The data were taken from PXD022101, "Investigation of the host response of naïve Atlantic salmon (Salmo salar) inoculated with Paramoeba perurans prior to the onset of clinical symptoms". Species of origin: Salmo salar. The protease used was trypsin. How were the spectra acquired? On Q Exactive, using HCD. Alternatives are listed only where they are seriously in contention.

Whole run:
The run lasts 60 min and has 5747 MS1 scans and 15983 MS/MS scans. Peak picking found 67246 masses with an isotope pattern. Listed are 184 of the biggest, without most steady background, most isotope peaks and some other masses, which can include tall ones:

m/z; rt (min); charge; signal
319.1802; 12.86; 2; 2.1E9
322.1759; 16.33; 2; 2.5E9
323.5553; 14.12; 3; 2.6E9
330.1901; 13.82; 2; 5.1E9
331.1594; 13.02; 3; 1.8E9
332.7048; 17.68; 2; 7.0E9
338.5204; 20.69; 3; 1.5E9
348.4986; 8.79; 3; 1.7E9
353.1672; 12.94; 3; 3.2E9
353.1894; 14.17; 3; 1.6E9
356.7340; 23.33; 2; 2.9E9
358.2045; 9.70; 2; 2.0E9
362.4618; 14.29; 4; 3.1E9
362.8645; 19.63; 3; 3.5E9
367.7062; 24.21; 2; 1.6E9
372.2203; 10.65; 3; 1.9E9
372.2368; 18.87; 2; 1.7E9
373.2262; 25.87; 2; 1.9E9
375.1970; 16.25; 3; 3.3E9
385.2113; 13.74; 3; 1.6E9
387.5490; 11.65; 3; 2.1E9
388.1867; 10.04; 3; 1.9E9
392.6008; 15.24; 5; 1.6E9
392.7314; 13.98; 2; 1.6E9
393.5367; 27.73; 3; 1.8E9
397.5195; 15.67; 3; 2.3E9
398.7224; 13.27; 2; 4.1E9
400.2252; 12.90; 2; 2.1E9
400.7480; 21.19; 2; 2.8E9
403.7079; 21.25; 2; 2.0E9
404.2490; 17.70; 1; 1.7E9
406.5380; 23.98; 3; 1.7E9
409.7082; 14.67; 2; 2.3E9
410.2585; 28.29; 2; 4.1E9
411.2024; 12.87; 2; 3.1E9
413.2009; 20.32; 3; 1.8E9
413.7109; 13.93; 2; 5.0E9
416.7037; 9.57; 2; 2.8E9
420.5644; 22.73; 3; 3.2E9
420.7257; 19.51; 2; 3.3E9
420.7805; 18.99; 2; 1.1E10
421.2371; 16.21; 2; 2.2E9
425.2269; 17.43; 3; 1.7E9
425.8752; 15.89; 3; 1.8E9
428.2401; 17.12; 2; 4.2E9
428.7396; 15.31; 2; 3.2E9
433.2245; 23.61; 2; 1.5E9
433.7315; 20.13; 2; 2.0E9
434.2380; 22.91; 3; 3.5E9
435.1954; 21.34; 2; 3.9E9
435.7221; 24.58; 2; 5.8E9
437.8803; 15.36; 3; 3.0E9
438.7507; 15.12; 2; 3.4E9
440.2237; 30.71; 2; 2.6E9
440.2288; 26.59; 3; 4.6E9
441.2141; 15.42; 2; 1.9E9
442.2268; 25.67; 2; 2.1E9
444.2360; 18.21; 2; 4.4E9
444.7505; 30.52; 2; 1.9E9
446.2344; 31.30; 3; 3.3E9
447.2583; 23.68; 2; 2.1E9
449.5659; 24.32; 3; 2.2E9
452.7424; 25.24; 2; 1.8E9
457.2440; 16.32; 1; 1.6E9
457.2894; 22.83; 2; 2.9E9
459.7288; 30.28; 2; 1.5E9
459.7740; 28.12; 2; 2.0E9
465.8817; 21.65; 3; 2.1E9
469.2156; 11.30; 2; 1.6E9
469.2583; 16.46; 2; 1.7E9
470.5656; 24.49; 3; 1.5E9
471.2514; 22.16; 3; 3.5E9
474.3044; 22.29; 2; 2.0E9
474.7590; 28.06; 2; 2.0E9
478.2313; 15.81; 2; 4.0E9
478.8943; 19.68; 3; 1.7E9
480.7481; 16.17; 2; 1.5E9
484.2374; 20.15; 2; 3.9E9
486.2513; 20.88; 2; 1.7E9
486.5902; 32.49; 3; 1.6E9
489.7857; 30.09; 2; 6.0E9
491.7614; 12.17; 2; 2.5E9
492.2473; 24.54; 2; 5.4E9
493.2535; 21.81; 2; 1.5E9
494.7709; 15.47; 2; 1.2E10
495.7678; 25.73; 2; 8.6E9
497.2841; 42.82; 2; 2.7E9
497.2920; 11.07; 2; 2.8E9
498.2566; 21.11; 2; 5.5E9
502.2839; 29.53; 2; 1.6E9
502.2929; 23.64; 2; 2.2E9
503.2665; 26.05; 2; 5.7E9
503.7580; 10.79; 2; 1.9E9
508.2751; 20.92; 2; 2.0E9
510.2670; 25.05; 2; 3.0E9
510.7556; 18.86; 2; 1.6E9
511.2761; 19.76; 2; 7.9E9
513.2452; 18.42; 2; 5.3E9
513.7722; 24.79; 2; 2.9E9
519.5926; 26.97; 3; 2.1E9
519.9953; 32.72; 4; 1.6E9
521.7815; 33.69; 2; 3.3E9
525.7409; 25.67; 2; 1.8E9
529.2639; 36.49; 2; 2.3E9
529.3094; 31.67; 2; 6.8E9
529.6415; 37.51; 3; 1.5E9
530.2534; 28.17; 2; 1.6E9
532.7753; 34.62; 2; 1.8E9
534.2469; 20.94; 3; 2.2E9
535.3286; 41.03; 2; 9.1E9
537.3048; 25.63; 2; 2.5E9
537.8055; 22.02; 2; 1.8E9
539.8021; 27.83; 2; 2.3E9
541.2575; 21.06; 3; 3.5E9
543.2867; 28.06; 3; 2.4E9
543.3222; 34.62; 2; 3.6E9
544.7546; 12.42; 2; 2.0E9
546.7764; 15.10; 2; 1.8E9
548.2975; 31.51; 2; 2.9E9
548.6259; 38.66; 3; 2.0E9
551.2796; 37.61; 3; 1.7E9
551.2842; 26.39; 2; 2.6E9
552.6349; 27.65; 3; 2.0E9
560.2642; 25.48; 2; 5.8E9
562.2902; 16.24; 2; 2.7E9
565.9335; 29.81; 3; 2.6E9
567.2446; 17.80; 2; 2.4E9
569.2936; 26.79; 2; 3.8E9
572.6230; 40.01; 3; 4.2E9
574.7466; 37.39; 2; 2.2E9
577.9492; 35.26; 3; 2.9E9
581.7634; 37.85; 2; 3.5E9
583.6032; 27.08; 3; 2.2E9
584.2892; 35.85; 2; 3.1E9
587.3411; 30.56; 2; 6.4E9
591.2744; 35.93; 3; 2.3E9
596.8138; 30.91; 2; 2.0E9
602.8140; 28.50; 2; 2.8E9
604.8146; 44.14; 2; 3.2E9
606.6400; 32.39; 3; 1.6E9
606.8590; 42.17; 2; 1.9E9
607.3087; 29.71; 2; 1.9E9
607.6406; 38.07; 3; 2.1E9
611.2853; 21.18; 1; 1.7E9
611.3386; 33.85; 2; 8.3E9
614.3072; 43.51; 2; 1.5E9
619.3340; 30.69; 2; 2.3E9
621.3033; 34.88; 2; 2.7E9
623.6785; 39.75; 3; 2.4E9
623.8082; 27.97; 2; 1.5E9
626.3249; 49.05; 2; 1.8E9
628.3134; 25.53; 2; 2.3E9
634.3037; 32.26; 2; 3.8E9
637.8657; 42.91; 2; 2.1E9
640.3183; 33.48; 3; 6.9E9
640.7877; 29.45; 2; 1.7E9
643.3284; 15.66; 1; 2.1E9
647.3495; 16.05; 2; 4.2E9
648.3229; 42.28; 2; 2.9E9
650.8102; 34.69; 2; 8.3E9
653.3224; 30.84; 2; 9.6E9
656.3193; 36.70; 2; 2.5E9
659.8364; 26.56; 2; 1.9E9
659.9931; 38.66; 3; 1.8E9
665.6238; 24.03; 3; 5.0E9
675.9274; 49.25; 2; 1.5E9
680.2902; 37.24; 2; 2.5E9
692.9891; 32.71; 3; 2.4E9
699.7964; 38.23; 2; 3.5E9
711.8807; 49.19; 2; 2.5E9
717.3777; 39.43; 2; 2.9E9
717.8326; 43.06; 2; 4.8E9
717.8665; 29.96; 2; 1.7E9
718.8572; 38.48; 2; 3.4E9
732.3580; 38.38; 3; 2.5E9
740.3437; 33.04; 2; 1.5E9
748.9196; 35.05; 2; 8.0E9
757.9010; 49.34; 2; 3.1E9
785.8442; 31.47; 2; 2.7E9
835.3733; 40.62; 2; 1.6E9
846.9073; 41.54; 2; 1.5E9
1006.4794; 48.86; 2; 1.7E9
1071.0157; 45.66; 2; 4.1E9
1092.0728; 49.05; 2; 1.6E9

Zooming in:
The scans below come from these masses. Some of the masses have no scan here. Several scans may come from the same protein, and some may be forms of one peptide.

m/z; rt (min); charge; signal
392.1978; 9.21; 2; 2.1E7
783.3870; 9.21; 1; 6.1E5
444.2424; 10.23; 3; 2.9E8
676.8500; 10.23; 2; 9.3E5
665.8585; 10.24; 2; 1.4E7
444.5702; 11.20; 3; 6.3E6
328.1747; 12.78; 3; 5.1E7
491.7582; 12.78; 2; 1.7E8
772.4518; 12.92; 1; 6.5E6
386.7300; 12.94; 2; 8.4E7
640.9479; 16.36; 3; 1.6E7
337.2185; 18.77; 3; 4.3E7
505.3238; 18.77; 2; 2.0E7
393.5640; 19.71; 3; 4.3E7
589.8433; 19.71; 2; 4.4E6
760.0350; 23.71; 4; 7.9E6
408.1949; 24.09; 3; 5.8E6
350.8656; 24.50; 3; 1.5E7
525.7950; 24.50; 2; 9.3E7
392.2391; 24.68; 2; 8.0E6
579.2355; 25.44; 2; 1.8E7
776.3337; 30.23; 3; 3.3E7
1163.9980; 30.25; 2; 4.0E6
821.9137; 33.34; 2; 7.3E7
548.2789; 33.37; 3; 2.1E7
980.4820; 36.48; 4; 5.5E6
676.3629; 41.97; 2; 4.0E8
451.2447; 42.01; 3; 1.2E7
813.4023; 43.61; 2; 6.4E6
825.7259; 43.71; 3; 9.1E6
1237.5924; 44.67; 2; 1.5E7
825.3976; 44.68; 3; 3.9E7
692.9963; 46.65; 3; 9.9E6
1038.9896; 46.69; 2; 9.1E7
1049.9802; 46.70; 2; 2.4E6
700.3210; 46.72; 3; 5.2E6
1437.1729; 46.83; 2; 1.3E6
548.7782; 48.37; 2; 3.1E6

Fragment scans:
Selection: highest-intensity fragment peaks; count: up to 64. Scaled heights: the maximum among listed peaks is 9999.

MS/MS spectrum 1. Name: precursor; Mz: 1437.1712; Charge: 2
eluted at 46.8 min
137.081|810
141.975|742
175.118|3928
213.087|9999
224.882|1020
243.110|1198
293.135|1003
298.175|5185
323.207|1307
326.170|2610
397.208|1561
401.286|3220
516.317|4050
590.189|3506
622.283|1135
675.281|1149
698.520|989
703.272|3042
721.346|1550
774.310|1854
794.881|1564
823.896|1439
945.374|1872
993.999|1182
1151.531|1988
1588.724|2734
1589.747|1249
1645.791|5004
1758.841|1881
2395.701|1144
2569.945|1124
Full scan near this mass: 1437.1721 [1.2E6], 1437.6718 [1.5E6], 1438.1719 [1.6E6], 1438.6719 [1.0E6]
Sequences that fit:
  C(pyrocam)YAPDIANGAVIGPPKDNYNEDDILR	less likely
Protein: Complement factor H (LOC106595673, A0ABM3CBC1), if the peptide is right
Ion assignments:
  175.118 y1
  213.087 internal PD
  243.110 internal ANG
  323.207 internal PPK
  326.170 internal PDI
  397.208 internal APDI
  401.286 y3
  516.317 y4
  590.189 b5
  675.281 a6
  703.272 b6
  774.310 b7
  794.881 y13^2
  945.374 b9
  1151.531 y9

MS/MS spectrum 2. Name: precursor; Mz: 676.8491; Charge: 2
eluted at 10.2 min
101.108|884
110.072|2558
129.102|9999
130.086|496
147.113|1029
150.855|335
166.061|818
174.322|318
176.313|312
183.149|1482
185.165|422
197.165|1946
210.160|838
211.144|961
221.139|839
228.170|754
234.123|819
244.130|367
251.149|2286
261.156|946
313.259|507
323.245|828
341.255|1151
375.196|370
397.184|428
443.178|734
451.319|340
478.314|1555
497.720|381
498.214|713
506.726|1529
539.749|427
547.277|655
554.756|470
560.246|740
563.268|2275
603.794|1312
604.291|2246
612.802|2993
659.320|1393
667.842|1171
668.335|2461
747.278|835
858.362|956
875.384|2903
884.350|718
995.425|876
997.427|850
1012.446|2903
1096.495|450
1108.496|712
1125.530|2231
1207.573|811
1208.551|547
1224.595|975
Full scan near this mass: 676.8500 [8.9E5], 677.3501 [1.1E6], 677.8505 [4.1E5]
Sequences that fit: none found

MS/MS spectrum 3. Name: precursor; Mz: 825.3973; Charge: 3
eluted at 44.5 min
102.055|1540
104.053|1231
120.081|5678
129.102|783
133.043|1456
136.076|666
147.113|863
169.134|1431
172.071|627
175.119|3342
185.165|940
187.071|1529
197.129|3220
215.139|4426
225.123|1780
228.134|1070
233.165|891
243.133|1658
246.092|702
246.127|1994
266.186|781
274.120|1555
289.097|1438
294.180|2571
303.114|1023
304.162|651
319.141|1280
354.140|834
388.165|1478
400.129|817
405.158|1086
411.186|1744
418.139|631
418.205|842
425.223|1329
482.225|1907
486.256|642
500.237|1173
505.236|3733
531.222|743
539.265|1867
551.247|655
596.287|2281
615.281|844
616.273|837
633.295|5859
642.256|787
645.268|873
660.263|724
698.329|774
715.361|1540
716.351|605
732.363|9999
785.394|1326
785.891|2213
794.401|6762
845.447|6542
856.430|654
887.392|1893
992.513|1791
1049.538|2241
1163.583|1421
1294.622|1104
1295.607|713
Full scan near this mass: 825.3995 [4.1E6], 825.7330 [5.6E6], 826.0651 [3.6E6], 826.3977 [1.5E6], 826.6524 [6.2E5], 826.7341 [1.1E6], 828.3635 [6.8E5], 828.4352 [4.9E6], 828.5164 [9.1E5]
Sequences that fit:
  EIEGAC(cam)INPPVMNGFIVQSNER	almost certain
Protein: Complement factor H (LOC106595673, A0ABM3CBC1)
Ion assignments:
  102.055 a1
  104.053 immonium M
  120.081 immonium F
  133.043 immonium C(cam)
  169.134 internal PV-CO
  172.071 internal NG
  175.119 y1
  187.071 internal EG
  197.129 internal PV
  215.139 a2
  225.123 b2-H2O
  228.134 internal IN
  243.133 b2
  246.092 internal MN
  246.127 internal C(cam)I-CO
  274.120 internal C(cam)I
  289.097 internal GAC(cam)
  294.180 internal PPV
  303.114 internal MNG
  304.162 y2
  319.141 internal NGF
  388.165 internal C(cam)IN
  411.186 b4-H2O
  418.139 internal EGAC(cam)
  418.205 y3
  425.223 internal PPVM
  482.225 b5-H2O
  500.237 b5
  505.236 y4
  539.265 internal PPVMN
  596.287 internal PPVMNG
  615.281 y5-H2O
  616.273 y5-NH3
  633.295 y5
  642.256 b6-H2O
  660.263 b6
  732.363 y6
  785.394 y14-H2O^2
  785.891 y14-NH3^2
  794.401 y14^2
  845.447 y7
  887.392 b8
  992.513 y8
  1049.538 y9
  1163.583 y10
  1294.622 y11

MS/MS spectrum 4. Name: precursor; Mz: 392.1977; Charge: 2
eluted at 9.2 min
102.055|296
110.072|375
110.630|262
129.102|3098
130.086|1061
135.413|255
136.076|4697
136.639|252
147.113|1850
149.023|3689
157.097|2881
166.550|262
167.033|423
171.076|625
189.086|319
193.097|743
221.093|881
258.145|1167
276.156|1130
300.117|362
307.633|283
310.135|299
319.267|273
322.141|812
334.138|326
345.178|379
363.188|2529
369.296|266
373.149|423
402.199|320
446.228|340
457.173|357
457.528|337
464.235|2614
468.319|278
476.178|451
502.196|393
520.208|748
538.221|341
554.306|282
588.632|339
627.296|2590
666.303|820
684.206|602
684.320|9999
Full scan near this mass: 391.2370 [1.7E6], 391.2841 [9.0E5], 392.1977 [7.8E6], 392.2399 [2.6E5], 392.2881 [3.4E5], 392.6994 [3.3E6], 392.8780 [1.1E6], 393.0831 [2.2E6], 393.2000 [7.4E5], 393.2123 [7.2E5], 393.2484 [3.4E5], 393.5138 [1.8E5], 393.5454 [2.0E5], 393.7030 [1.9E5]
Sequences that fit:
  VGYTSEK	almost certain
Protein: Complement factor H (LOC106595673, A0ABM3CBC1)
Ion assignments:
  102.055 immonium E
  129.102 a2
  130.086 y1-NH3
  136.076 immonium Y
  147.113 y1
  157.097 b2
  171.076 internal TS-H2O
  189.086 internal TS
  193.097 internal GY-CO
  221.093 internal GY
  258.145 y2-H2O
  276.156 y2
  322.141 internal GYT
  345.178 y3-H2O
  363.188 y3
  446.228 y4-H2O
  464.235 y4
  627.296 y5
  666.303 y6-H2O
  684.320 y6

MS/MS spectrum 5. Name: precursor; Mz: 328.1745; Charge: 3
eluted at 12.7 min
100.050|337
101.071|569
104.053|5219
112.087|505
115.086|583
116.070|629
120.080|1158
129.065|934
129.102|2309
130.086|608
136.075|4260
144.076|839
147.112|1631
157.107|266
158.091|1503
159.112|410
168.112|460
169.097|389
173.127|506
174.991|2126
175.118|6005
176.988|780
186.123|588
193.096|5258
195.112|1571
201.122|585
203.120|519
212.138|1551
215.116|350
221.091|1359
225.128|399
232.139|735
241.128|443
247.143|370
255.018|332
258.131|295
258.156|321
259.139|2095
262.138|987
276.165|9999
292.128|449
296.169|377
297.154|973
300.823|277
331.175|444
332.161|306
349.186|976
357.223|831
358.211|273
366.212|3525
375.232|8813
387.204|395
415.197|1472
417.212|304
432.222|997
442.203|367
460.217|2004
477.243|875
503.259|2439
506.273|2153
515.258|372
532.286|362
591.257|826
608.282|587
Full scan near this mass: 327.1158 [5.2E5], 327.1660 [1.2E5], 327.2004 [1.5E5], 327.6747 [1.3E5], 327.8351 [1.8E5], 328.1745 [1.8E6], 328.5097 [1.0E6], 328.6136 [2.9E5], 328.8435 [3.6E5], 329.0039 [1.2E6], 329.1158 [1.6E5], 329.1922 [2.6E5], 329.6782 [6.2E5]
Sequences that fit:
  KGYQMVTR	almost certain
Protein: Complement factor H (LOC106595673, A0ABM3CBC1)
Ion assignments:
  101.071 immonium Q
  104.053 immonium M
  112.087 immonium R-NH3
  136.075 immonium Y
  157.107 y1-H2O
  158.091 y1-NH3
  168.112 b2-H2O
  169.097 b2-NH3
  173.127 internal VT-CO
  175.118 y1
  186.123 b2
  193.096 internal GY-CO
  201.122 internal VT
  221.091 internal GY
  258.156 y2-H2O
  259.139 y2-NH3
  276.165 y2
  292.128 internal YQ
  331.175 b3-H2O
  332.161 b3-NH3
  349.186 b3
  357.223 y3-H2O
  358.211 y3-NH3
  375.232 y3
  460.217 b4-NH3
  477.243 b4
  506.273 y4
  591.257 b5-NH3
  608.282 b5

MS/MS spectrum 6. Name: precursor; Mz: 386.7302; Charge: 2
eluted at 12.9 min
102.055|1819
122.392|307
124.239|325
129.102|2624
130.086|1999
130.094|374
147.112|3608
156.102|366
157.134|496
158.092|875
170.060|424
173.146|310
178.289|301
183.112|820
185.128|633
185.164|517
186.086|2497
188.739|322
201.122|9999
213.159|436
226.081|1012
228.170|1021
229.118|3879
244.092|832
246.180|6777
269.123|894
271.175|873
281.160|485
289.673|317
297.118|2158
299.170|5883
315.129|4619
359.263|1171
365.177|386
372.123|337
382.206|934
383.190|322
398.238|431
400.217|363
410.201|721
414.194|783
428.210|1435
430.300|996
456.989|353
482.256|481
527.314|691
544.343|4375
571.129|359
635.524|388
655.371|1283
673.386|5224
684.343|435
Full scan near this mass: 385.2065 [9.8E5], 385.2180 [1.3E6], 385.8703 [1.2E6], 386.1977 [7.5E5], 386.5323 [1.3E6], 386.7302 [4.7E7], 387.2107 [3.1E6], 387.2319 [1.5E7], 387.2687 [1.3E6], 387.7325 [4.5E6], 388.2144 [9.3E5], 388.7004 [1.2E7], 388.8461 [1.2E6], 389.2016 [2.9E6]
Sequences that fit:
  VENAIVK	almost certain
Protein: Complement factor H (LOC106595673, A0ABM3CBC1)
Ion assignments:
  102.055 immonium E
  129.102 y1-H2O
  130.086 y1-NH3
  147.112 y1
  157.134 internal AI-CO
  158.092 internal NA-CO
  185.128 internal AI
  185.164 internal IV-CO
  186.086 internal NA
  201.122 a2
  213.159 internal IV
  226.081 internal EN-H2O
  228.170 y2-H2O
  229.118 b2
  244.092 internal EN
  246.180 y2
  297.118 internal ENA-H2O
  299.170 internal NAI
  315.129 internal ENA
  359.263 y3
  398.238 internal NAIV
  414.194 b4
  428.210 internal ENAI
  430.300 y4
  527.314 y5-NH3
  544.343 y5
  655.371 y6-H2O
  673.386 y6

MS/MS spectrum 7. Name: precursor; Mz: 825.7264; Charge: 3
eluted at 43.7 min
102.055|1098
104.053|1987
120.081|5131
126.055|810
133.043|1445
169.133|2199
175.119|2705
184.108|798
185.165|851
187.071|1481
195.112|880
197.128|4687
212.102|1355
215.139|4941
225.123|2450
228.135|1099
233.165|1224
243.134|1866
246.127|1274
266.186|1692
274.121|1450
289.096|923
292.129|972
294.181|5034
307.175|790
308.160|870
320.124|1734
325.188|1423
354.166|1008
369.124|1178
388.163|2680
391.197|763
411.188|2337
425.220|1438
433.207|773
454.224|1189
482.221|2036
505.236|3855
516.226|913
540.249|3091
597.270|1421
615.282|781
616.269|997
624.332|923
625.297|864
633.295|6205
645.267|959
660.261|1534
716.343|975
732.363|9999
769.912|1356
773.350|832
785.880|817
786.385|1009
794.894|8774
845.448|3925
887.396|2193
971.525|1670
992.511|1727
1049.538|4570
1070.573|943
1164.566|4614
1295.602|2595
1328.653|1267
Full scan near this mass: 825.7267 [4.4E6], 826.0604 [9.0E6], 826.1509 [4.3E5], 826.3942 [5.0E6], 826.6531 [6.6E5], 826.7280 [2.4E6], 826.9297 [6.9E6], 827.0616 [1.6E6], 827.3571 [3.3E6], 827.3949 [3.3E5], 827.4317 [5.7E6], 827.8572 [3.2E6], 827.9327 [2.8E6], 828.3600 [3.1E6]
Relative to scan 3, the neutral mass is about 0.99 Da heavier. The peaks in common include that scan's b8, y1, y4, y5, y6, y7, y8 and y9. Moved by the same mass, divided by the ion's charge: scan 3's y10 to 1164.566, y11 to 1295.602, y14^2 to 794.894.
Sequences that fit:
  EIEGAC(cam)INPPVMN(deam)GFIVQSNER	almost certain
Protein: Complement factor H (LOC106595673, A0ABM3CBC1)
Ion assignments:
  102.055 a1
  104.053 immonium M
  120.081 immonium F
  133.043 immonium C(cam)
  169.133 internal PV-CO
  175.119 y1
  184.108 internal NP-CO
  187.071 internal EG
  195.112 internal PP
  197.128 internal PV
  212.102 internal NP
  215.139 a2
  225.123 b2-H2O
  228.135 internal IN
  243.134 b2
  246.127 internal C(cam)I-CO
  274.121 internal C(cam)I
  289.096 internal GAC(cam)
  294.181 internal PPV
  320.124 internal N(deam)GF
  325.188 internal INP
  354.166 b3-H2O
  388.163 internal C(cam)IN
  411.188 b4-H2O
  425.220 internal PPVM
  433.207 internal N(deam)GFI
  482.221 b5-H2O
  505.236 y4
  540.249 internal PPVMN(deam)
  597.270 internal PPVMN(deam)G
  615.282 y5-H2O
  616.269 y5-NH3
  633.295 y5
  660.261 b6
  732.363 y6
  773.350 b7
  785.880 y14-H2O^2
  786.385 y14-NH3^2
  794.894 y14^2
  845.448 y7
  887.396 b8
  992.511 y8
  1049.538 y9
  1164.566 y10
  1295.602 y11

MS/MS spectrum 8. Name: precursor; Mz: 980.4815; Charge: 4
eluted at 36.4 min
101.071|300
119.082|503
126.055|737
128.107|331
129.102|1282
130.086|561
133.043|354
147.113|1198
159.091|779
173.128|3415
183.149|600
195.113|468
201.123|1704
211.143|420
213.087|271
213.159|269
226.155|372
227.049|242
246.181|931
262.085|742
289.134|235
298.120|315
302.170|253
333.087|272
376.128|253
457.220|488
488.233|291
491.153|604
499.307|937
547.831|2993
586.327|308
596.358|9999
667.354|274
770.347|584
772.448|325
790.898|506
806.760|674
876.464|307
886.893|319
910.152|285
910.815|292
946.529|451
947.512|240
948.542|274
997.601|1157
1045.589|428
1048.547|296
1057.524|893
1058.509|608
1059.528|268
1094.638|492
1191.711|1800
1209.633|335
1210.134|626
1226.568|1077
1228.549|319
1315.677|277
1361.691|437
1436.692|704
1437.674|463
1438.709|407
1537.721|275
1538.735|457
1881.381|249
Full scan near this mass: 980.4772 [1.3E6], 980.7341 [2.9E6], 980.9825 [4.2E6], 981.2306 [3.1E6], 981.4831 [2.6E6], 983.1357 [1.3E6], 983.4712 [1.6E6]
Sequences that fit:
  TVTC(cam)NDGEWQTPLPAC(cam)KPQGVIC(cam)DPPPKVENAIVK	highly likely
Protein: Complement factor H (LOC106595673, A0ABM3CBC1)
Ion assignments:
  101.071 immonium Q
  129.102 y1-H2O
  130.086 y1-NH3
  133.043 immonium C(cam)
  147.113 y1
  159.091 immonium W
  173.128 a2
  183.149 internal PL-CO
  195.113 internal PP
  201.123 b2
  211.143 internal PL
  213.087 internal DP
  213.159 internal VI
  226.155 internal KP
  246.181 y2
  262.085 internal TC(cam)
  289.134 internal C(cam)K
  302.170 b3
  376.128 internal TC(cam)N
  457.220 internal PAC(cam)K
  491.153 internal TC(cam)ND
  499.307 y9^2
  547.831 y10^2
  596.358 y11^2
  667.354 internal PLPAC(cam)K
  772.448 y7
  876.464 y24^3
  910.152 y25^3
  997.601 y9
  1094.638 y10
  1191.711 y11

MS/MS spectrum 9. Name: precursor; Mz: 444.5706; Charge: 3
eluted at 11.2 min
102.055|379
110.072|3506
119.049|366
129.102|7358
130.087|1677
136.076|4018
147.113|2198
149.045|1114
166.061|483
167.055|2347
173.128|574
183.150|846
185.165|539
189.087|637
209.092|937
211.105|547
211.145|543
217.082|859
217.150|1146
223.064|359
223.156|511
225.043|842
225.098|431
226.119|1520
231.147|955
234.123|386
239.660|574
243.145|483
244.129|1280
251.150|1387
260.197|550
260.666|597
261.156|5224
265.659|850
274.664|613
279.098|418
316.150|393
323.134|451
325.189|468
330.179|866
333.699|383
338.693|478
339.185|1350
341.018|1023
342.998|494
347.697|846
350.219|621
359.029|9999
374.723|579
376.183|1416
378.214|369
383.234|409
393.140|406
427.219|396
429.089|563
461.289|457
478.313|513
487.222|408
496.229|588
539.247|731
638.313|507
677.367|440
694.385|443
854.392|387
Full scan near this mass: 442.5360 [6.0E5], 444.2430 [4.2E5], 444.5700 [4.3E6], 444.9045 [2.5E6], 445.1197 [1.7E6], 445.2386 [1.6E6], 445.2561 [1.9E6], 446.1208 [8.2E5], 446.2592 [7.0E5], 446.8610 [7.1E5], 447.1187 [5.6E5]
Sequences that fit:
  KVLHSEVYN(deam)NK	almost certain
Protein: Complement factor H (LOC106595673, A0ABM3CBC1)
Ion assignments:
  102.055 immonium E
  110.072 immonium H
  129.102 y1-H2O
  130.087 y1-NH3
  136.076 immonium Y
  147.113 y1
  211.145 b2-NH3
  231.147 b4-NH3^2
  239.660 b4^2
  243.145 y2-H2O
  244.129 y2-NH3
  261.156 y2
  274.664 b5-NH3^2
  316.150 internal SEV
  338.693 b6-H2O^2
  339.185 b6-NH3^2
  347.697 b6^2
  350.219 internal VLH
  376.183 y3
  393.140 internal YN(deam)N
  461.289 b4-NH3
  478.313 b4
  487.222 y8-H2O^2
  496.229 y8^2
  539.247 y4
  638.313 y5
  677.367 b6-NH3
  694.385 b6
  854.392 y7

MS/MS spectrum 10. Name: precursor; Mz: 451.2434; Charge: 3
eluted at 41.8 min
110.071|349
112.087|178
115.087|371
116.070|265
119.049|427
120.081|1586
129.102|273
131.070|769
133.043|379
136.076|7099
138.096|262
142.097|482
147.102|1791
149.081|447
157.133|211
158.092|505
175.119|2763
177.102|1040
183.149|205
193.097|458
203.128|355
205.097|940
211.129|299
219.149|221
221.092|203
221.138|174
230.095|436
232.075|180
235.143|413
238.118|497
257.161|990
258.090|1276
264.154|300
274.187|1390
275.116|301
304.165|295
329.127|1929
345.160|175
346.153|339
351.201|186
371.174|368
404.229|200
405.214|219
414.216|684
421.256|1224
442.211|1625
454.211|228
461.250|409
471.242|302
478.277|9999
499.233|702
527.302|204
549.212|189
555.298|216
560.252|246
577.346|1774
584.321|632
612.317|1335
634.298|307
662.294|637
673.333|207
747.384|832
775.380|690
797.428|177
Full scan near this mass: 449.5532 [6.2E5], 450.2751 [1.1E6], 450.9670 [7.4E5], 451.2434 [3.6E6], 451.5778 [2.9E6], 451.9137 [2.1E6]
Sequences that fit:
  LPC(cam)AIGYVGFVR	almost certain
Protein: Complement factor H (LOC106595673, A0ABM3CBC1)
Ion assignments:
  112.087 immonium R-NH3
  120.081 immonium F
  133.043 immonium C(cam)
  136.076 immonium Y
  158.092 y1-NH3
  175.119 y1
  177.102 internal GF-CO
  183.149 a2
  193.097 internal GY-CO
  205.097 internal GF
  211.129 y3^2
  221.092 internal GY
  230.095 internal PC(cam)-CO
  232.075 internal C(cam)A
  257.161 y2-NH3
  258.090 internal PC(cam)
  274.187 y2
  304.165 internal VGF
  329.127 internal PC(cam)A
  345.160 internal C(cam)AI
  371.174 b3
  404.229 y3-NH3
  405.214 internal AIGY
  414.216 a4
  421.256 y3
  442.211 b4
  461.250 y4-NH3
  478.277 y4
  499.233 internal PC(cam)AIG
  527.302 a5
  555.298 b5
  577.346 y5
  584.321 a6
  612.317 b6
  662.294 internal PC(cam)AIGY
  747.384 a7
  775.380 b7
  797.428 y7

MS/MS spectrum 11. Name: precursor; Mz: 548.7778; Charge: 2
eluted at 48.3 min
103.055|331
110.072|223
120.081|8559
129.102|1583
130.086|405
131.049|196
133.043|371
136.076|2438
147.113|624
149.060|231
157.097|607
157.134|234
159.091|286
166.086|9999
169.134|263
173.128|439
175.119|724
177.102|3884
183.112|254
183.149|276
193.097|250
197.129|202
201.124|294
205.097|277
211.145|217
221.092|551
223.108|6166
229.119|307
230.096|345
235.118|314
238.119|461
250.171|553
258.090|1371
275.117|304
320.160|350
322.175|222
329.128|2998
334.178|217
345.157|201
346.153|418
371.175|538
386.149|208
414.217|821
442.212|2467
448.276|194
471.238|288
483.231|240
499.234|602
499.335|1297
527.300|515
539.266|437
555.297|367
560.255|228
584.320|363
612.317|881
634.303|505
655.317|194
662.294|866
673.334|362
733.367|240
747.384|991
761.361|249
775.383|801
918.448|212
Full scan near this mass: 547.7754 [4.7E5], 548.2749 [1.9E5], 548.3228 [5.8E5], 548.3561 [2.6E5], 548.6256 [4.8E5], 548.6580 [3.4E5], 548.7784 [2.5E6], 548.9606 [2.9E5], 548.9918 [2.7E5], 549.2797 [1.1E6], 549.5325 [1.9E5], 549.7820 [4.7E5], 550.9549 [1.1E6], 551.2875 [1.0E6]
Relative to scan 10, this peptide measures about 255.17 Da lighter. Recurring here: that scan's b3, b4, b5, b6 and b7. Shifted by that mass: that scan's y3 to 166.086 (y1 here), y4 to 223.108 (y2 here), y5 to 322.175 (y3 here).
Sequences that fit:
  LPC(cam)AIGYVGF	almost certain
Protein: Complement factor H (LOC106595673, A0ABM3CBC1)
Ion assignments:
  120.081 immonium F
  129.102 internal VG-CO
  133.043 immonium C(cam)
  136.076 immonium Y
  157.097 internal VG
  166.086 y1
  183.149 a2
  193.097 internal GY-CO
  205.097 y2-H2O
  211.145 b2
  221.092 internal GY
  223.108 y2
  230.096 internal PC(cam)-CO
  258.090 internal PC(cam)
  320.160 internal GYV
  322.175 y3
  329.128 internal PC(cam)A
  334.178 internal IGY
  345.157 internal C(cam)AI
  371.175 b3
  414.217 a4
  442.212 b4
  499.234 internal PC(cam)AIG
  527.300 a5
  555.297 b5
  584.320 a6
  612.317 b6
  662.294 internal PC(cam)AIGY
  747.384 a7
  775.383 b7

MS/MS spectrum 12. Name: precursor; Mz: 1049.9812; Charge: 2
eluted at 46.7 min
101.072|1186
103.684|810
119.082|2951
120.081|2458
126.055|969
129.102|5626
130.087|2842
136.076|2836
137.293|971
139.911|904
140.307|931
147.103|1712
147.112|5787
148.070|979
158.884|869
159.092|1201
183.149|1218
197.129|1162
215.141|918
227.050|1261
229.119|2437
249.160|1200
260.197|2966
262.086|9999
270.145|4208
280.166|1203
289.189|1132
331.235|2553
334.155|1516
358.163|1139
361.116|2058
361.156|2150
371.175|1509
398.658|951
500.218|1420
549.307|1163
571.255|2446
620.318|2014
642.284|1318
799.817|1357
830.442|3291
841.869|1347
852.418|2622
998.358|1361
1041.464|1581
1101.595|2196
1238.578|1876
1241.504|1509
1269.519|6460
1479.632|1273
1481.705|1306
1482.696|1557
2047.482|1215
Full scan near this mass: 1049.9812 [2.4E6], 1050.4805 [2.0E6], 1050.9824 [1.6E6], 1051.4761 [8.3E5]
Sequences that fit:
  TC(cam)VEQGWDSALPIC(cam)EALK with a sodium ion in place of a proton (+21.982 Da) (unlocalised)	highly likely
Protein: Complement factor H (LOC106595673, A0ABM3CBC1)
Ion assignments:
  101.072 immonium Q
  129.102 y1-H2O
  130.087 y1-NH3
  147.112 y1
  159.092 immonium W
  229.119 internal VE
  260.197 y2
  262.086 b2
  331.235 y3
  361.116 internal C(cam)EA
  361.156 b3
  371.175 internal PIC(cam)
  500.218 internal PIC(cam)E
  571.255 internal PIC(cam)EA
  620.318 y5
  830.442 y7
  998.358 b8
  1041.464 precursor-NH3^2
  1101.595 y10
  1269.519 b11
  1479.632 b13
  1481.705 y13
  1482.696 y13 13C

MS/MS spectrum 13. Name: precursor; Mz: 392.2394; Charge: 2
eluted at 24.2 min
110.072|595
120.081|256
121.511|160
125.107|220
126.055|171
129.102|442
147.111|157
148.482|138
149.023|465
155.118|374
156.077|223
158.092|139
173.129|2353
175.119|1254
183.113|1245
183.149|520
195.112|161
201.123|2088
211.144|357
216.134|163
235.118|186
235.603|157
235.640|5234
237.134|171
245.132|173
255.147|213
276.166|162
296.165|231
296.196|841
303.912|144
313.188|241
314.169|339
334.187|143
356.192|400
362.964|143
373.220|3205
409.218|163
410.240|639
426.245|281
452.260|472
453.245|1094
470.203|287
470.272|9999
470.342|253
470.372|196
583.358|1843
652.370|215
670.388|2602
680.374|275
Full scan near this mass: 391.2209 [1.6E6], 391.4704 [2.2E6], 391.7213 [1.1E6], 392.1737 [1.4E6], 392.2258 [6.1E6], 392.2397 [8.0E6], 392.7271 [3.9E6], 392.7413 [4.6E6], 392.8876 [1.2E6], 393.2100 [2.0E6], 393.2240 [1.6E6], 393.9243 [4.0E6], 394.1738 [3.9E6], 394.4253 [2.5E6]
Sequences that fit:
  LSLPPTR	almost certain
Protein: Complement factor H (LOC106595673, A0ABM3CBC1)
Ion assignments:
  158.092 y1-NH3
  173.129 a2
  175.119 y1
  183.113 b2-H2O
  183.149 internal LP-CO
  195.112 internal PP
  201.123 b2
  211.144 internal LP
  235.640 y4^2
  276.166 y2
  296.196 b3-H2O
  356.192 y3-NH3
  373.220 y3
  452.260 y4-H2O
  453.245 y4-NH3
  470.272 y4
  583.358 y5
  670.388 y6

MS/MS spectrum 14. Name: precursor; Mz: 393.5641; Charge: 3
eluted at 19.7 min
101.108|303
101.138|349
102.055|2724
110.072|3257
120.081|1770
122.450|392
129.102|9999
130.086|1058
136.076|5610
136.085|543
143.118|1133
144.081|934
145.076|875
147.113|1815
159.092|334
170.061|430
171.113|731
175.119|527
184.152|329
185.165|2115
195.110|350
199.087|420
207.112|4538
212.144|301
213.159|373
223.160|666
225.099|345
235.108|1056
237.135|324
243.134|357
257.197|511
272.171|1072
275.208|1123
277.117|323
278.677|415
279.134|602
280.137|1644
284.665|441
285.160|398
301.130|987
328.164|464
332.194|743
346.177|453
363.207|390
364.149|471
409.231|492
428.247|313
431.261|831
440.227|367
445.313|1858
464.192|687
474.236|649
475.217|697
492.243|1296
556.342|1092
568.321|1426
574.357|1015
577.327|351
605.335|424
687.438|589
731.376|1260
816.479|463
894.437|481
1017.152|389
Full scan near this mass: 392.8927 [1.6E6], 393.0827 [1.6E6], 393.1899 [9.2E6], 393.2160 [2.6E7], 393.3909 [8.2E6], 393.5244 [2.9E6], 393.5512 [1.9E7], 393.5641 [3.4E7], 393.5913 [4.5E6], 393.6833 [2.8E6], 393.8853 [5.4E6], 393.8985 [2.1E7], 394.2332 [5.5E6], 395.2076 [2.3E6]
Sequences that fit:
  KSFEIEGLKK	almost certain
Protein: Complement factor H (LOC106595673, A0ABM3CBC1)
Ion assignments:
  101.108 a1
  102.055 immonium E
  120.081 immonium F
  129.102 y1-H2O
  130.086 y1-NH3
  147.113 y1
  223.160 y4^2
  257.197 y2-H2O
  275.208 y2
  278.677 y5-H2O^2
  346.177 b3-NH3
  363.207 b3
  364.149 internal SFE
  428.247 internal EGLK
  445.313 y4
  474.236 b4-H2O
  475.217 b4-NH3
  492.243 b4
  556.342 y5-H2O
  574.357 y5
  605.335 b5
  687.438 y6
  816.479 y7

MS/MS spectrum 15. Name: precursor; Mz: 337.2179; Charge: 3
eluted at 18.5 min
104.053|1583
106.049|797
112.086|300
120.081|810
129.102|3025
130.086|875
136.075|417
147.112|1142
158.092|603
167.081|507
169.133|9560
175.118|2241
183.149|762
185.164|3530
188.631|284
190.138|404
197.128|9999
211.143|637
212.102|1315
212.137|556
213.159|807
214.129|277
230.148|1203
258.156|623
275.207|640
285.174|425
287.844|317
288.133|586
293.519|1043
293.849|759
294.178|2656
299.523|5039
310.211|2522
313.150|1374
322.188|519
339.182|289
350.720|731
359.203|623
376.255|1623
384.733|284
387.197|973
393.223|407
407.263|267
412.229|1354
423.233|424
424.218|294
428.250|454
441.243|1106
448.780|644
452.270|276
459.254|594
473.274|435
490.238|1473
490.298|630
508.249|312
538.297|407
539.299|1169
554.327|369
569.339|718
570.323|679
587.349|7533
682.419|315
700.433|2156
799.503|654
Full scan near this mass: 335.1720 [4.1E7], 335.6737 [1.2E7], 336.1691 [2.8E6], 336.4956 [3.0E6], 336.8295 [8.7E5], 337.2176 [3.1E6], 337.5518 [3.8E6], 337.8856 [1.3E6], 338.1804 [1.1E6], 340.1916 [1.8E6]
Sequences that fit:
  IPVIPNTKK	almost certain
Protein: Complement factor H (LOC106595673, A0ABM3CBC1)
Ion assignments:
  129.102 y1-H2O
  130.086 y1-NH3
  147.112 y1
  183.149 a2
  188.631 y3^2
  211.143 b2
  275.207 y2
  285.174 y5-H2O^2
  294.178 y5^2
  299.523 y8^3
  310.211 b3
  313.150 internal PNT
  350.720 y6^2
  376.255 y3
  407.263 internal PVIP
  441.243 internal PNTK
  448.780 y8^2
  473.274 y4-NH3
  490.298 y4
  569.339 y5-H2O
  570.323 y5-NH3
  587.349 y5
  682.419 y6-H2O
  700.433 y6
  799.503 y7

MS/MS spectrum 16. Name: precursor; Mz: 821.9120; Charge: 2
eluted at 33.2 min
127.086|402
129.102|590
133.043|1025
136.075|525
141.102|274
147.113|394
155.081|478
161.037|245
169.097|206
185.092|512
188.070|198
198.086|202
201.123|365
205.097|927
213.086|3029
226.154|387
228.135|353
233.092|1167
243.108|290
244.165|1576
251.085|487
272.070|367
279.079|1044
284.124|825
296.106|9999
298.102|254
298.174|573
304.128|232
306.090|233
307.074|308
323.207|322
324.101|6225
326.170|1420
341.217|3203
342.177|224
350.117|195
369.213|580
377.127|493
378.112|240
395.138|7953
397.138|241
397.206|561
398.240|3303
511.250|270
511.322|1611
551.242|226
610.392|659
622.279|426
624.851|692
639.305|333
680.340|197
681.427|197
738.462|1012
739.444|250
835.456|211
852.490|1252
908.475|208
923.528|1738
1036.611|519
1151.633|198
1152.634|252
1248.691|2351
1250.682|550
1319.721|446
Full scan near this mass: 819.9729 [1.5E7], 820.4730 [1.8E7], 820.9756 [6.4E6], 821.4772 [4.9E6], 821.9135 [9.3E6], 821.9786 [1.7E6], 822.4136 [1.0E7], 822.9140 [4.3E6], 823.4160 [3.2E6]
Sequences that fit:
  C(cam)YAPDIANGAVIGPPK	almost certain
Protein: Complement factor H (LOC106595673, A0ABM3CBC1)
Ion assignments:
  127.086 internal GP-CO
  129.102 y1-H2O
  133.043 a1
  136.075 immonium Y
  141.102 internal AP-CO
  147.113 y1
  155.081 internal GP
  169.097 internal AP
  185.092 internal PD-CO
  213.086 internal PD
  226.154 y2-H2O
  228.135 internal GAV
  243.108 internal ANG
  244.165 y2
  284.124 internal APD
  296.106 a2
  306.090 b2-H2O
  323.207 y3-H2O
  324.101 b2
  326.170 internal PDI
  341.217 y3
  342.177 internal NGAV
  377.127 b3-H2O
  395.138 b3
  397.206 internal APDI
  398.240 y4
  511.250 internal PDIAN
  511.322 y5
  610.392 y6
  624.851 y13^2
  681.427 y7
  852.490 y9
  923.528 y10
  1036.611 y11
  1151.633 y12
  1152.634 y12 13C
  1248.691 y13
  1319.721 y14

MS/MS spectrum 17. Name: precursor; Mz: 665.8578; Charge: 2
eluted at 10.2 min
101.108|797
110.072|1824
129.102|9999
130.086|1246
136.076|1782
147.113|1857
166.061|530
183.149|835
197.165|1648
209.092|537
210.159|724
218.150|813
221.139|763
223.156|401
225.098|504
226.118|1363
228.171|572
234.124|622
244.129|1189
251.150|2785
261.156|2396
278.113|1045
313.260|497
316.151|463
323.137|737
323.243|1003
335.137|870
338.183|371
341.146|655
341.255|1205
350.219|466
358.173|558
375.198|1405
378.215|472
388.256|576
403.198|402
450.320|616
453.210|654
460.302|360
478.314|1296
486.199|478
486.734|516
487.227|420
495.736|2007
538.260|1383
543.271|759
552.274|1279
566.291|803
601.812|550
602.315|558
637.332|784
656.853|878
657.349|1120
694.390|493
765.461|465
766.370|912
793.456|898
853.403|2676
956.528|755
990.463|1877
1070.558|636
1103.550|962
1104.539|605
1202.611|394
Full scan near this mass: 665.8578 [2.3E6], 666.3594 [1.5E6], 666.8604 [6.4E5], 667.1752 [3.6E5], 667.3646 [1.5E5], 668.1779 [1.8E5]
Relative to scan 9, this peptide measures about 0.99 Da lighter. Shared peaks include that scan's b4, b6, y1 and y2. Shifted by that mass, divided by the ion's charge: that scan's y3 to 375.198, y4 to 538.260, y5 to 637.332, y7 to 853.403, y8^2 to 495.736.
Sequences that fit:
  KVLHSEVYNNK	almost certain
Protein: Complement factor H (LOC106595673, A0ABM3CBC1)
Ion assignments:
  101.108 a1
  110.072 immonium H
  129.102 y1-H2O
  130.086 y1-NH3
  136.076 immonium Y
  147.113 y1
  210.159 b2-H2O
  223.156 internal LH-CO
  225.098 internal HS
  228.171 b2
  244.129 y2-NH3
  251.150 internal LH
  261.156 y2
  278.113 internal YN
  313.260 a3
  316.151 internal SEV
  323.243 b3-H2O
  338.183 internal LHS
  341.255 b3
  350.219 internal VLH
  358.173 y3-NH3
  375.198 y3
  450.320 a4
  453.210 internal HSEV
  460.302 b4-H2O
  478.314 b4
  486.734 y8-H2O^2
  487.227 y8-NH3^2
  495.736 y8^2
  538.260 y4
  543.271 y9-H2O^2
  552.274 y9^2
  601.812 y10^2
  602.315 y10^2 13C
  637.332 y5
  656.853 precursor-H2O^2
  657.349 precursor-NH3^2
  694.390 b6
  765.461 a7
  766.370 y6
  793.456 b7
  853.403 y7
  956.528 b8
  990.463 y8
  1070.558 b9
  1103.550 y9
  1202.611 y10

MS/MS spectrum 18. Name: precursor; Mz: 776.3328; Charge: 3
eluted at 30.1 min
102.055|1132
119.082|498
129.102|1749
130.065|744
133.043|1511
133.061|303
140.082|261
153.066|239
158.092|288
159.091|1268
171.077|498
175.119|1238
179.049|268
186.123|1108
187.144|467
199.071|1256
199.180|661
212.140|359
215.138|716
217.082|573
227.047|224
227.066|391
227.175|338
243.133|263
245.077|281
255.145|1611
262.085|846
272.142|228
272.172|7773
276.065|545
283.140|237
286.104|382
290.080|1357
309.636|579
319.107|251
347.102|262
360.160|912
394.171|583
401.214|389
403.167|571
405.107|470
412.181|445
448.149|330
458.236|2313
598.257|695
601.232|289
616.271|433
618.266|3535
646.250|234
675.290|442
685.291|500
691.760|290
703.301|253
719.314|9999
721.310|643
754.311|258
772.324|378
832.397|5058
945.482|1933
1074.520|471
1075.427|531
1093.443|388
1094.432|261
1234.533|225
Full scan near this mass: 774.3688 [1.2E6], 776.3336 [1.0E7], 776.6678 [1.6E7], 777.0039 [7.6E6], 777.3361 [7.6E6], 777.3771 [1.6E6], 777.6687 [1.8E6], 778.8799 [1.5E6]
Sequences that fit:
  EDGKWSSSTDC(cam)ELITC(cam)GEPR	almost certain
Protein: Complement factor H (LOC106595673, A0ABM3CBC1)
Ion assignments:
  102.055 a1
  133.043 immonium C(cam)
  158.092 y1-NH3
  159.091 immonium W
  175.119 y1
  186.123 internal GK
  187.144 internal IT-CO
  199.180 internal LI-CO
  215.138 internal IT
  217.082 a2
  227.066 b2-H2O
  227.175 internal LI
  243.133 internal EL
  245.077 b2
  255.145 y2-NH3
  262.085 internal TC(cam)
  272.172 y2
  276.065 internal DC(cam)
  290.080 internal C(cam)E
  309.636 y5^2
  319.107 internal TC(cam)G
  347.102 internal C(cam)GE
  360.160 y6^2
  401.214 y3
  403.167 internal C(cam)EL
  405.107 internal DC(cam)E
  412.181 b4-H2O
  448.149 internal TC(cam)GE
  458.236 y4
  598.257 b5-H2O
  616.271 b5
  618.266 y5
  675.290 y11^2
  685.291 b6-H2O
  691.760 b12^2
  703.301 b6
  719.314 y6
  772.324 b7-H2O
  832.397 y7
  945.482 y8
  1074.520 y9
  1075.427 b10-H2O
  1093.443 b10

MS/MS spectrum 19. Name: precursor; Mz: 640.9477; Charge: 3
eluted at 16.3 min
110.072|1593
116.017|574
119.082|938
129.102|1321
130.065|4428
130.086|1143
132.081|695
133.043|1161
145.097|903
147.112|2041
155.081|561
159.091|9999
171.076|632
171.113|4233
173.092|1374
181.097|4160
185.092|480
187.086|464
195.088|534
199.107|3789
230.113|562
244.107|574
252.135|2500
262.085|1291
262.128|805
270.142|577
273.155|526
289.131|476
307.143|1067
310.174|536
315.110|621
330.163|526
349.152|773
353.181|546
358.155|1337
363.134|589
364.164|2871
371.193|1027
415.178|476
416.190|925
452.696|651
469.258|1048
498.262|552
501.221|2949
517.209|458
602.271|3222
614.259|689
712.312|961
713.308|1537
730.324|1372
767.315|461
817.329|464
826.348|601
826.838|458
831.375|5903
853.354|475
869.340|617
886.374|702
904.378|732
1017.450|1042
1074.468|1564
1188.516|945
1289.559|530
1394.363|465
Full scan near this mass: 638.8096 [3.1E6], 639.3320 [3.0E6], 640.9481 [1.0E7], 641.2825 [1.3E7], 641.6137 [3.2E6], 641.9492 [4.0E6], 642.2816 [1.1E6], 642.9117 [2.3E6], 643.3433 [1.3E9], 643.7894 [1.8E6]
Sequences that fit:
  PTATC(cam)TTNGWTQTHGC(cam)K	almost certain
Protein: Complement factor H (LOC106595673, A0ABM3CBC1)
Ion assignments:
  110.072 immonium H
  129.102 y1-H2O
  130.086 y1-NH3
  133.043 immonium C(cam)
  145.097 internal TA-CO
  147.112 y1
  155.081 internal TA-H2O
  159.091 immonium W
  171.113 a2
  173.092 internal TA
  181.097 b2-H2O
  195.088 internal HG
  199.107 b2
  230.113 internal TQ
  244.107 internal GW
  252.135 b3-H2O
  262.085 internal TC(cam)
  270.142 b3
  289.131 y2-H2O
  307.143 y2
  353.181 b4-H2O
  363.134 internal TC(cam)T
  364.164 y3
  371.193 b4
  416.190 y7^2
  501.221 y4
  602.271 y5
  614.259 b6-H2O
  712.312 y6-H2O
  713.308 y6-NH3
  730.324 y6
  767.315 y13-NH3^2
  826.348 y14^2
  831.375 y7
  853.354 y15-NH3^2
  886.374 b9-H2O
  904.378 b9
  1017.450 y8
  1074.468 y9
  1188.516 y10
  1289.559 y11

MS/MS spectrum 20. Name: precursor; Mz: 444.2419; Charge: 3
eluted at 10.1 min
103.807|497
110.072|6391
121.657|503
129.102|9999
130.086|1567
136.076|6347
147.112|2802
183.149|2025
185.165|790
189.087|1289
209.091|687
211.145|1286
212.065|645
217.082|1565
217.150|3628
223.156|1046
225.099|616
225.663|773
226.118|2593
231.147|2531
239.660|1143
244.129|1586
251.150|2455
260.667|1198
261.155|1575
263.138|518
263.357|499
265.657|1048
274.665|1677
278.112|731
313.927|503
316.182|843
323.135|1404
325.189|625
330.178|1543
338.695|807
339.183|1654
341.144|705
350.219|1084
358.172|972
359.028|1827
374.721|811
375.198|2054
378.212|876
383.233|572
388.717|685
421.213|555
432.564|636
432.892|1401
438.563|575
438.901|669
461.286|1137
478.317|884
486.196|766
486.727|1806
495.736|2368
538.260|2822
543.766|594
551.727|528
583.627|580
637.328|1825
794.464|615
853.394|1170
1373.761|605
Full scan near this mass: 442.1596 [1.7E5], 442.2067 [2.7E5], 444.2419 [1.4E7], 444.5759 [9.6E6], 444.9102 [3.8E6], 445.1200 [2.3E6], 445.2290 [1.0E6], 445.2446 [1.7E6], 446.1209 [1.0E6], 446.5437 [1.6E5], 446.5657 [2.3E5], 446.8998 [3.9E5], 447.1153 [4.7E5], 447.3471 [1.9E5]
Same neutral mass as scan 17, in a different charge state and at about the same time. Recurring here: that scan's b4, y1, y2, y3, y4, y5 and y8^2.
Sequences that fit:
  KVLHSEVYNNK	almost certain
Protein: Complement factor H (LOC106595673, A0ABM3CBC1)
Ion assignments:
  110.072 immonium H
  129.102 y1-H2O
  130.086 y1-NH3
  136.076 immonium Y
  147.112 y1
  189.087 internal SE-CO
  211.145 b2-NH3
  217.082 internal SE
  223.156 internal LH-CO
  225.099 internal HS
  231.147 b4-NH3^2
  239.660 b4^2
  244.129 y2-NH3
  251.150 internal LH
  261.155 y2
  263.138 internal VY
  274.665 b5-NH3^2
  278.112 internal YN
  338.695 b6-H2O^2
  339.183 b6-NH3^2
  350.219 internal VLH
  358.172 y3-NH3
  375.198 y3
  388.717 b7-NH3^2
  438.563 precursor-NH3^3
  438.901 precursor-NH3^3 13C
  461.286 b4-NH3
  478.317 b4
  486.727 y8-H2O^2
  495.736 y8^2
  538.260 y4
  543.766 y9-NH3^2
  637.328 y5

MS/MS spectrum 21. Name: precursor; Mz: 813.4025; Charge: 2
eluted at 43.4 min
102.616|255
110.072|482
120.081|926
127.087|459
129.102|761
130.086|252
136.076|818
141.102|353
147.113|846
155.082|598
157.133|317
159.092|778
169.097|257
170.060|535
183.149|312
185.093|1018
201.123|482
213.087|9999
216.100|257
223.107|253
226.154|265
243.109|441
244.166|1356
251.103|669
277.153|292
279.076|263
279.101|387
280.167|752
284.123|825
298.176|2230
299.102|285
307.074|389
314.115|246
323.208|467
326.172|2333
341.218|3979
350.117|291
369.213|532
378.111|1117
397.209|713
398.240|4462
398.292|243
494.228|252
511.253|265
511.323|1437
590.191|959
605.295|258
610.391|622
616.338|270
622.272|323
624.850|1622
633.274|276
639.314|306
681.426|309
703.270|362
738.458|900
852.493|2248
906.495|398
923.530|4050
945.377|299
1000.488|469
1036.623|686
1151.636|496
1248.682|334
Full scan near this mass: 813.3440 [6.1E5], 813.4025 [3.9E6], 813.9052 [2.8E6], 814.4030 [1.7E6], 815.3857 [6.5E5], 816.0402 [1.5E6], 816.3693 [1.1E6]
Relative to scan 16, this peptide measures about 17.02 Da lighter. The peaks in common include that scan's y6, y7, y9, y10, y11, y12, y13 and y13^2. Shifted by that mass: scan 16's b2 to 307.074, b3 to 378.111.
Sequences that fit:
  C(pyrocam)YAPDIANGAVIGPPK	more likely than not
Protein: Complement factor H (LOC106595673, A0ABM3CBC1), if the peptide is right
Ion assignments:
  127.087 internal GP-CO
  129.102 y1-H2O
  130.086 y1-NH3
  136.076 immonium Y
  141.102 internal AP-CO
  147.113 y1
  155.082 internal GP
  169.097 internal AP
  185.093 internal PD-CO
  213.087 internal PD
  226.154 y2-H2O
  243.109 internal ANG
  244.166 y2
  279.076 a2
  284.123 internal APD
  307.074 b2
  323.208 y3-H2O
  326.172 internal PDI
  341.218 y3
  350.117 a3
  378.111 b3
  397.209 internal APDI
  398.240 y4
  511.253 internal PDIAN
  511.323 y5
  590.191 b5
  610.391 y6
  616.338 y13-NH3^2
  624.850 y13^2
  681.426 y7
  703.270 b6
  852.493 y9
  906.495 y10-NH3
  923.530 y10
  945.377 b9
  1036.623 y11
  1151.636 y12
  1248.682 y13

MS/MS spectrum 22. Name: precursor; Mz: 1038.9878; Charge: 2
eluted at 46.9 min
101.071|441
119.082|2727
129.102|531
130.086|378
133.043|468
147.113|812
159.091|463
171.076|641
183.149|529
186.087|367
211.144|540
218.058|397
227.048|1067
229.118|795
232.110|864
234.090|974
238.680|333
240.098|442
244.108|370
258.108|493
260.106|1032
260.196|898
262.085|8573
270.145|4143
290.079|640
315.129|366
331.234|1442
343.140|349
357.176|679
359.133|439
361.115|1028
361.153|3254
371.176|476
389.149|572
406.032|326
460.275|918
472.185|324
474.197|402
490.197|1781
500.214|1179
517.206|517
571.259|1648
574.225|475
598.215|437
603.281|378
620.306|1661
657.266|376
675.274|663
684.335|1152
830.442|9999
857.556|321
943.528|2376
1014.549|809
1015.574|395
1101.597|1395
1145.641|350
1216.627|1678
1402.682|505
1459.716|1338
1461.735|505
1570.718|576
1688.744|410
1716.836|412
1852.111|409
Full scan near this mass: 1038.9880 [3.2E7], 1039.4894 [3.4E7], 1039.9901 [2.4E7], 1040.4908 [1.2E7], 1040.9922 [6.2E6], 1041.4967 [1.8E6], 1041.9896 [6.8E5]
Relative to scan 12, this peptide measures about 21.99 Da lighter. The peaks in common include scan 12's b2, b3, y1, y2, y3, y5, y7 and y10. Moved by the same mass: scan 12's y13 to 1459.716.
Sequences that fit:
  TC(cam)VEQGWDSALPIC(cam)EALK	almost certain
Protein: Complement factor H (LOC106595673, A0ABM3CBC1)
Ion assignments:
  101.071 immonium Q
  129.102 y1-H2O
  130.086 y1-NH3
  133.043 immonium C(cam)
  147.113 y1
  159.091 immonium W
  183.149 internal LP-CO
  186.087 internal QG
  211.144 internal LP
  229.118 internal VE
  232.110 internal C(cam)V-CO
  234.090 a2
  240.098 internal EQ-H2O
  244.108 internal GW
  258.108 internal EQ
  260.106 internal C(cam)V
  260.196 y2
  262.085 b2
  290.079 internal C(cam)E
  315.129 internal EQG
  331.234 y3
  343.140 b3-H2O
  357.176 internal VEQ
  359.133 internal GWD
  361.115 internal C(cam)EA
  361.153 b3
  371.176 internal PIC(cam)
  389.149 internal C(cam)VE
  460.275 y4
  472.185 b4-H2O
  474.197 internal IC(cam)EA
  490.197 b4
  500.214 internal PIC(cam)E
  517.206 internal C(cam)VEQ
  603.281 y5-NH3
  620.306 y5
  657.266 b6-H2O
  675.274 b6
  684.335 internal PIC(cam)EAL
  830.442 y7
  943.528 y8
  1014.549 y9
  1101.597 y10
  1216.627 y11
  1402.682 y12
  1459.716 y13
  1716.836 y15

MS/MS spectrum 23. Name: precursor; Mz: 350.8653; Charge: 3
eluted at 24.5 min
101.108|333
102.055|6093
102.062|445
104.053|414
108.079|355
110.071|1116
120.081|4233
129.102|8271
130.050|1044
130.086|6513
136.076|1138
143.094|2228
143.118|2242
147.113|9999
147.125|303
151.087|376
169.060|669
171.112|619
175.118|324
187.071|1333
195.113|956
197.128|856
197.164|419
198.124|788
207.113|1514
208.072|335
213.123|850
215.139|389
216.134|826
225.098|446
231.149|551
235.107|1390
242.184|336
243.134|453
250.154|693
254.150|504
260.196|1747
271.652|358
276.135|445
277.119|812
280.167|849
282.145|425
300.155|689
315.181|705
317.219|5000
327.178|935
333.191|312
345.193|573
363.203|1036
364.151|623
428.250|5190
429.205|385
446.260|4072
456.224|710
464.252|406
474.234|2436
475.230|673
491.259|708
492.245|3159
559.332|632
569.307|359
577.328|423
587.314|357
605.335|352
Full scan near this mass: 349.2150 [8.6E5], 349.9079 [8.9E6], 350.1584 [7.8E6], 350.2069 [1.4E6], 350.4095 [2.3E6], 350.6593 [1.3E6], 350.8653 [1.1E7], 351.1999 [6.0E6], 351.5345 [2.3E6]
Compared with scan 14, this peptide measures about 128.10 Da lighter. Shared peaks include that scan's b3, b4, b5 and y1. Moved by the same mass: that scan's y4 to 317.219 (y3 here), y5 to 446.260 (y4 here).
Sequences that fit:
  KSFEIEGLK	almost certain
Protein: Complement factor H (LOC106595673, A0ABM3CBC1)
Ion assignments:
  101.108 a1
  102.055 immonium E
  120.081 immonium F
  129.102 y1-H2O
  130.086 y1-NH3
  143.118 internal GL-CO
  147.113 y1
  169.060 internal EG-H2O
  171.112 internal GL
  187.071 internal EG
  198.124 b2-H2O
  207.113 internal SF-CO
  215.139 internal EI-CO
  216.134 b2
  235.107 internal SF
  242.184 y2-H2O
  243.134 internal EI
  260.196 y2
  277.119 internal FE
  282.145 internal IEG-H2O
  300.155 internal IEG
  317.219 y3
  345.193 precursor-NH3^3
  363.203 b3
  364.151 internal SFE
  428.250 y4-H2O
  446.260 y4
  464.252 a4
  474.234 b4-H2O
  492.245 b4
  587.314 b5-H2O
  605.335 b5

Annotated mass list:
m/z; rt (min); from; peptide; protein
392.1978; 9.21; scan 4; VGYTSEK; Complement factor H (A0ABM3CBC1)
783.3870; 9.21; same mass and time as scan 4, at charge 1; VGYTSEK; Complement factor H (A0ABM3CBC1)
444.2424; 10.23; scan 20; KVLHSEVYNNK; Complement factor H (A0ABM3CBC1)
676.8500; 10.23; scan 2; unknown; -
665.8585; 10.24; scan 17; KVLHSEVYNNK; Complement factor H (A0ABM3CBC1)
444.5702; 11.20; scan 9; KVLHSEVYN(deam)NK; Complement factor H (A0ABM3CBC1)
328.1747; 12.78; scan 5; KGYQMVTR; Complement factor H (A0ABM3CBC1)
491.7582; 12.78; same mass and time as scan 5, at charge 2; KGYQMVTR; Complement factor H (A0ABM3CBC1)
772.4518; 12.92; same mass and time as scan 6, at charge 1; VENAIVK; Complement factor H (A0ABM3CBC1)
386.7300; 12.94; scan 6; VENAIVK; Complement factor H (A0ABM3CBC1)
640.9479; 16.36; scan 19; PTATC(cam)TTNGWTQTHGC(cam)K; Complement factor H (A0ABM3CBC1)
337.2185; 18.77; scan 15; IPVIPNTKK; Complement factor H (A0ABM3CBC1)
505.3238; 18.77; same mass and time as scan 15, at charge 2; IPVIPNTKK; Complement factor H (A0ABM3CBC1)
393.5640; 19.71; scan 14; KSFEIEGLKK; Complement factor H (A0ABM3CBC1)
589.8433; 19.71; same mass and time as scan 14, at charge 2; KSFEIEGLKK; Complement factor H (A0ABM3CBC1)
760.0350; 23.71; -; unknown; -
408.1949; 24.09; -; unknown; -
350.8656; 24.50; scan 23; KSFEIEGLK; Complement factor H (A0ABM3CBC1)
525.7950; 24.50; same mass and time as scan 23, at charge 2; KSFEIEGLK; Complement factor H (A0ABM3CBC1)
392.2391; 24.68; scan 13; LSLPPTR; Complement factor H (A0ABM3CBC1)
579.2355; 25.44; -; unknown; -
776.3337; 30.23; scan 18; EDGKWSSSTDC(cam)ELITC(cam)GEPR; Complement factor H (A0ABM3CBC1)
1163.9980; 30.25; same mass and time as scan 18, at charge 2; EDGKWSSSTDC(cam)ELITC(cam)GEPR; Complement factor H (A0ABM3CBC1)
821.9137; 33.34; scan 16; C(cam)YAPDIANGAVIGPPK; Complement factor H (A0ABM3CBC1)
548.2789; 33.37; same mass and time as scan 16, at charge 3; C(cam)YAPDIANGAVIGPPK; Complement factor H (A0ABM3CBC1)
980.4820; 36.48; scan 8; TVTC(cam)NDGEWQTPLPAC(cam)KPQGVIC(cam)DPPPKVENAIVK; Complement factor H (A0ABM3CBC1)
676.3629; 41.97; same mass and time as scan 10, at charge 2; LPC(cam)AIGYVGFVR; Complement factor H (A0ABM3CBC1)
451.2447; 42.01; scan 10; LPC(cam)AIGYVGFVR; Complement factor H (A0ABM3CBC1)
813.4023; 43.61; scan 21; C(pyrocam)YAPDIANGAVIGPPK (uncertain); Complement factor H (A0ABM3CBC1), if the peptide is right
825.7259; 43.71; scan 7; EIEGAC(cam)INPPVMN(deam)GFIVQSNER; Complement factor H (A0ABM3CBC1)
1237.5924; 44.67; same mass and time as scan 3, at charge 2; EIEGAC(cam)INPPVMNGFIVQSNER; Complement factor H (A0ABM3CBC1)
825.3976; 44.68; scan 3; EIEGAC(cam)INPPVMNGFIVQSNER; Complement factor H (A0ABM3CBC1)
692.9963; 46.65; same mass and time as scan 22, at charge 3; TC(cam)VEQGWDSALPIC(cam)EALK; Complement factor H (A0ABM3CBC1)
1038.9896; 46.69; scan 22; TC(cam)VEQGWDSALPIC(cam)EALK; Complement factor H (A0ABM3CBC1)
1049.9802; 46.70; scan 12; TC(cam)VEQGWDSALPIC(cam)EALK + a sodium ion in place of a proton (+21.982 Da) (site open); Complement factor H (A0ABM3CBC1)
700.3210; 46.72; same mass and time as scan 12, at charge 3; TC(cam)VEQGWDSALPIC(cam)EALK + a sodium ion in place of a proton (+21.982 Da) (site open); Complement factor H (A0ABM3CBC1)
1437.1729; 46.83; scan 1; C(pyrocam)YAPDIANGAVIGPPKDNYNEDDILR (only a guess); Complement factor H (A0ABM3CBC1), if the peptide is right
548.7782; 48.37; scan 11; LPC(cam)AIGYVGF; Complement factor H (A0ABM3CBC1)

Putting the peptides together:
- Scans 3, 4, 5, 6, 7, 8, 9, 10, 11, 12, 13, 14, 15, 16, 17, 18, 19, 20, 22 and 23: 16 peptides of Complement factor H (LOC106595673, A0ABM3CBC1). These scans cover residues 55-66, 118-125, 130-147, 209-224, 273-279, 321-340, 435-473, 523-541, 550-556, 558-592 and 611-620 of its 825 residues. Scans 1 and 21 may belong here too.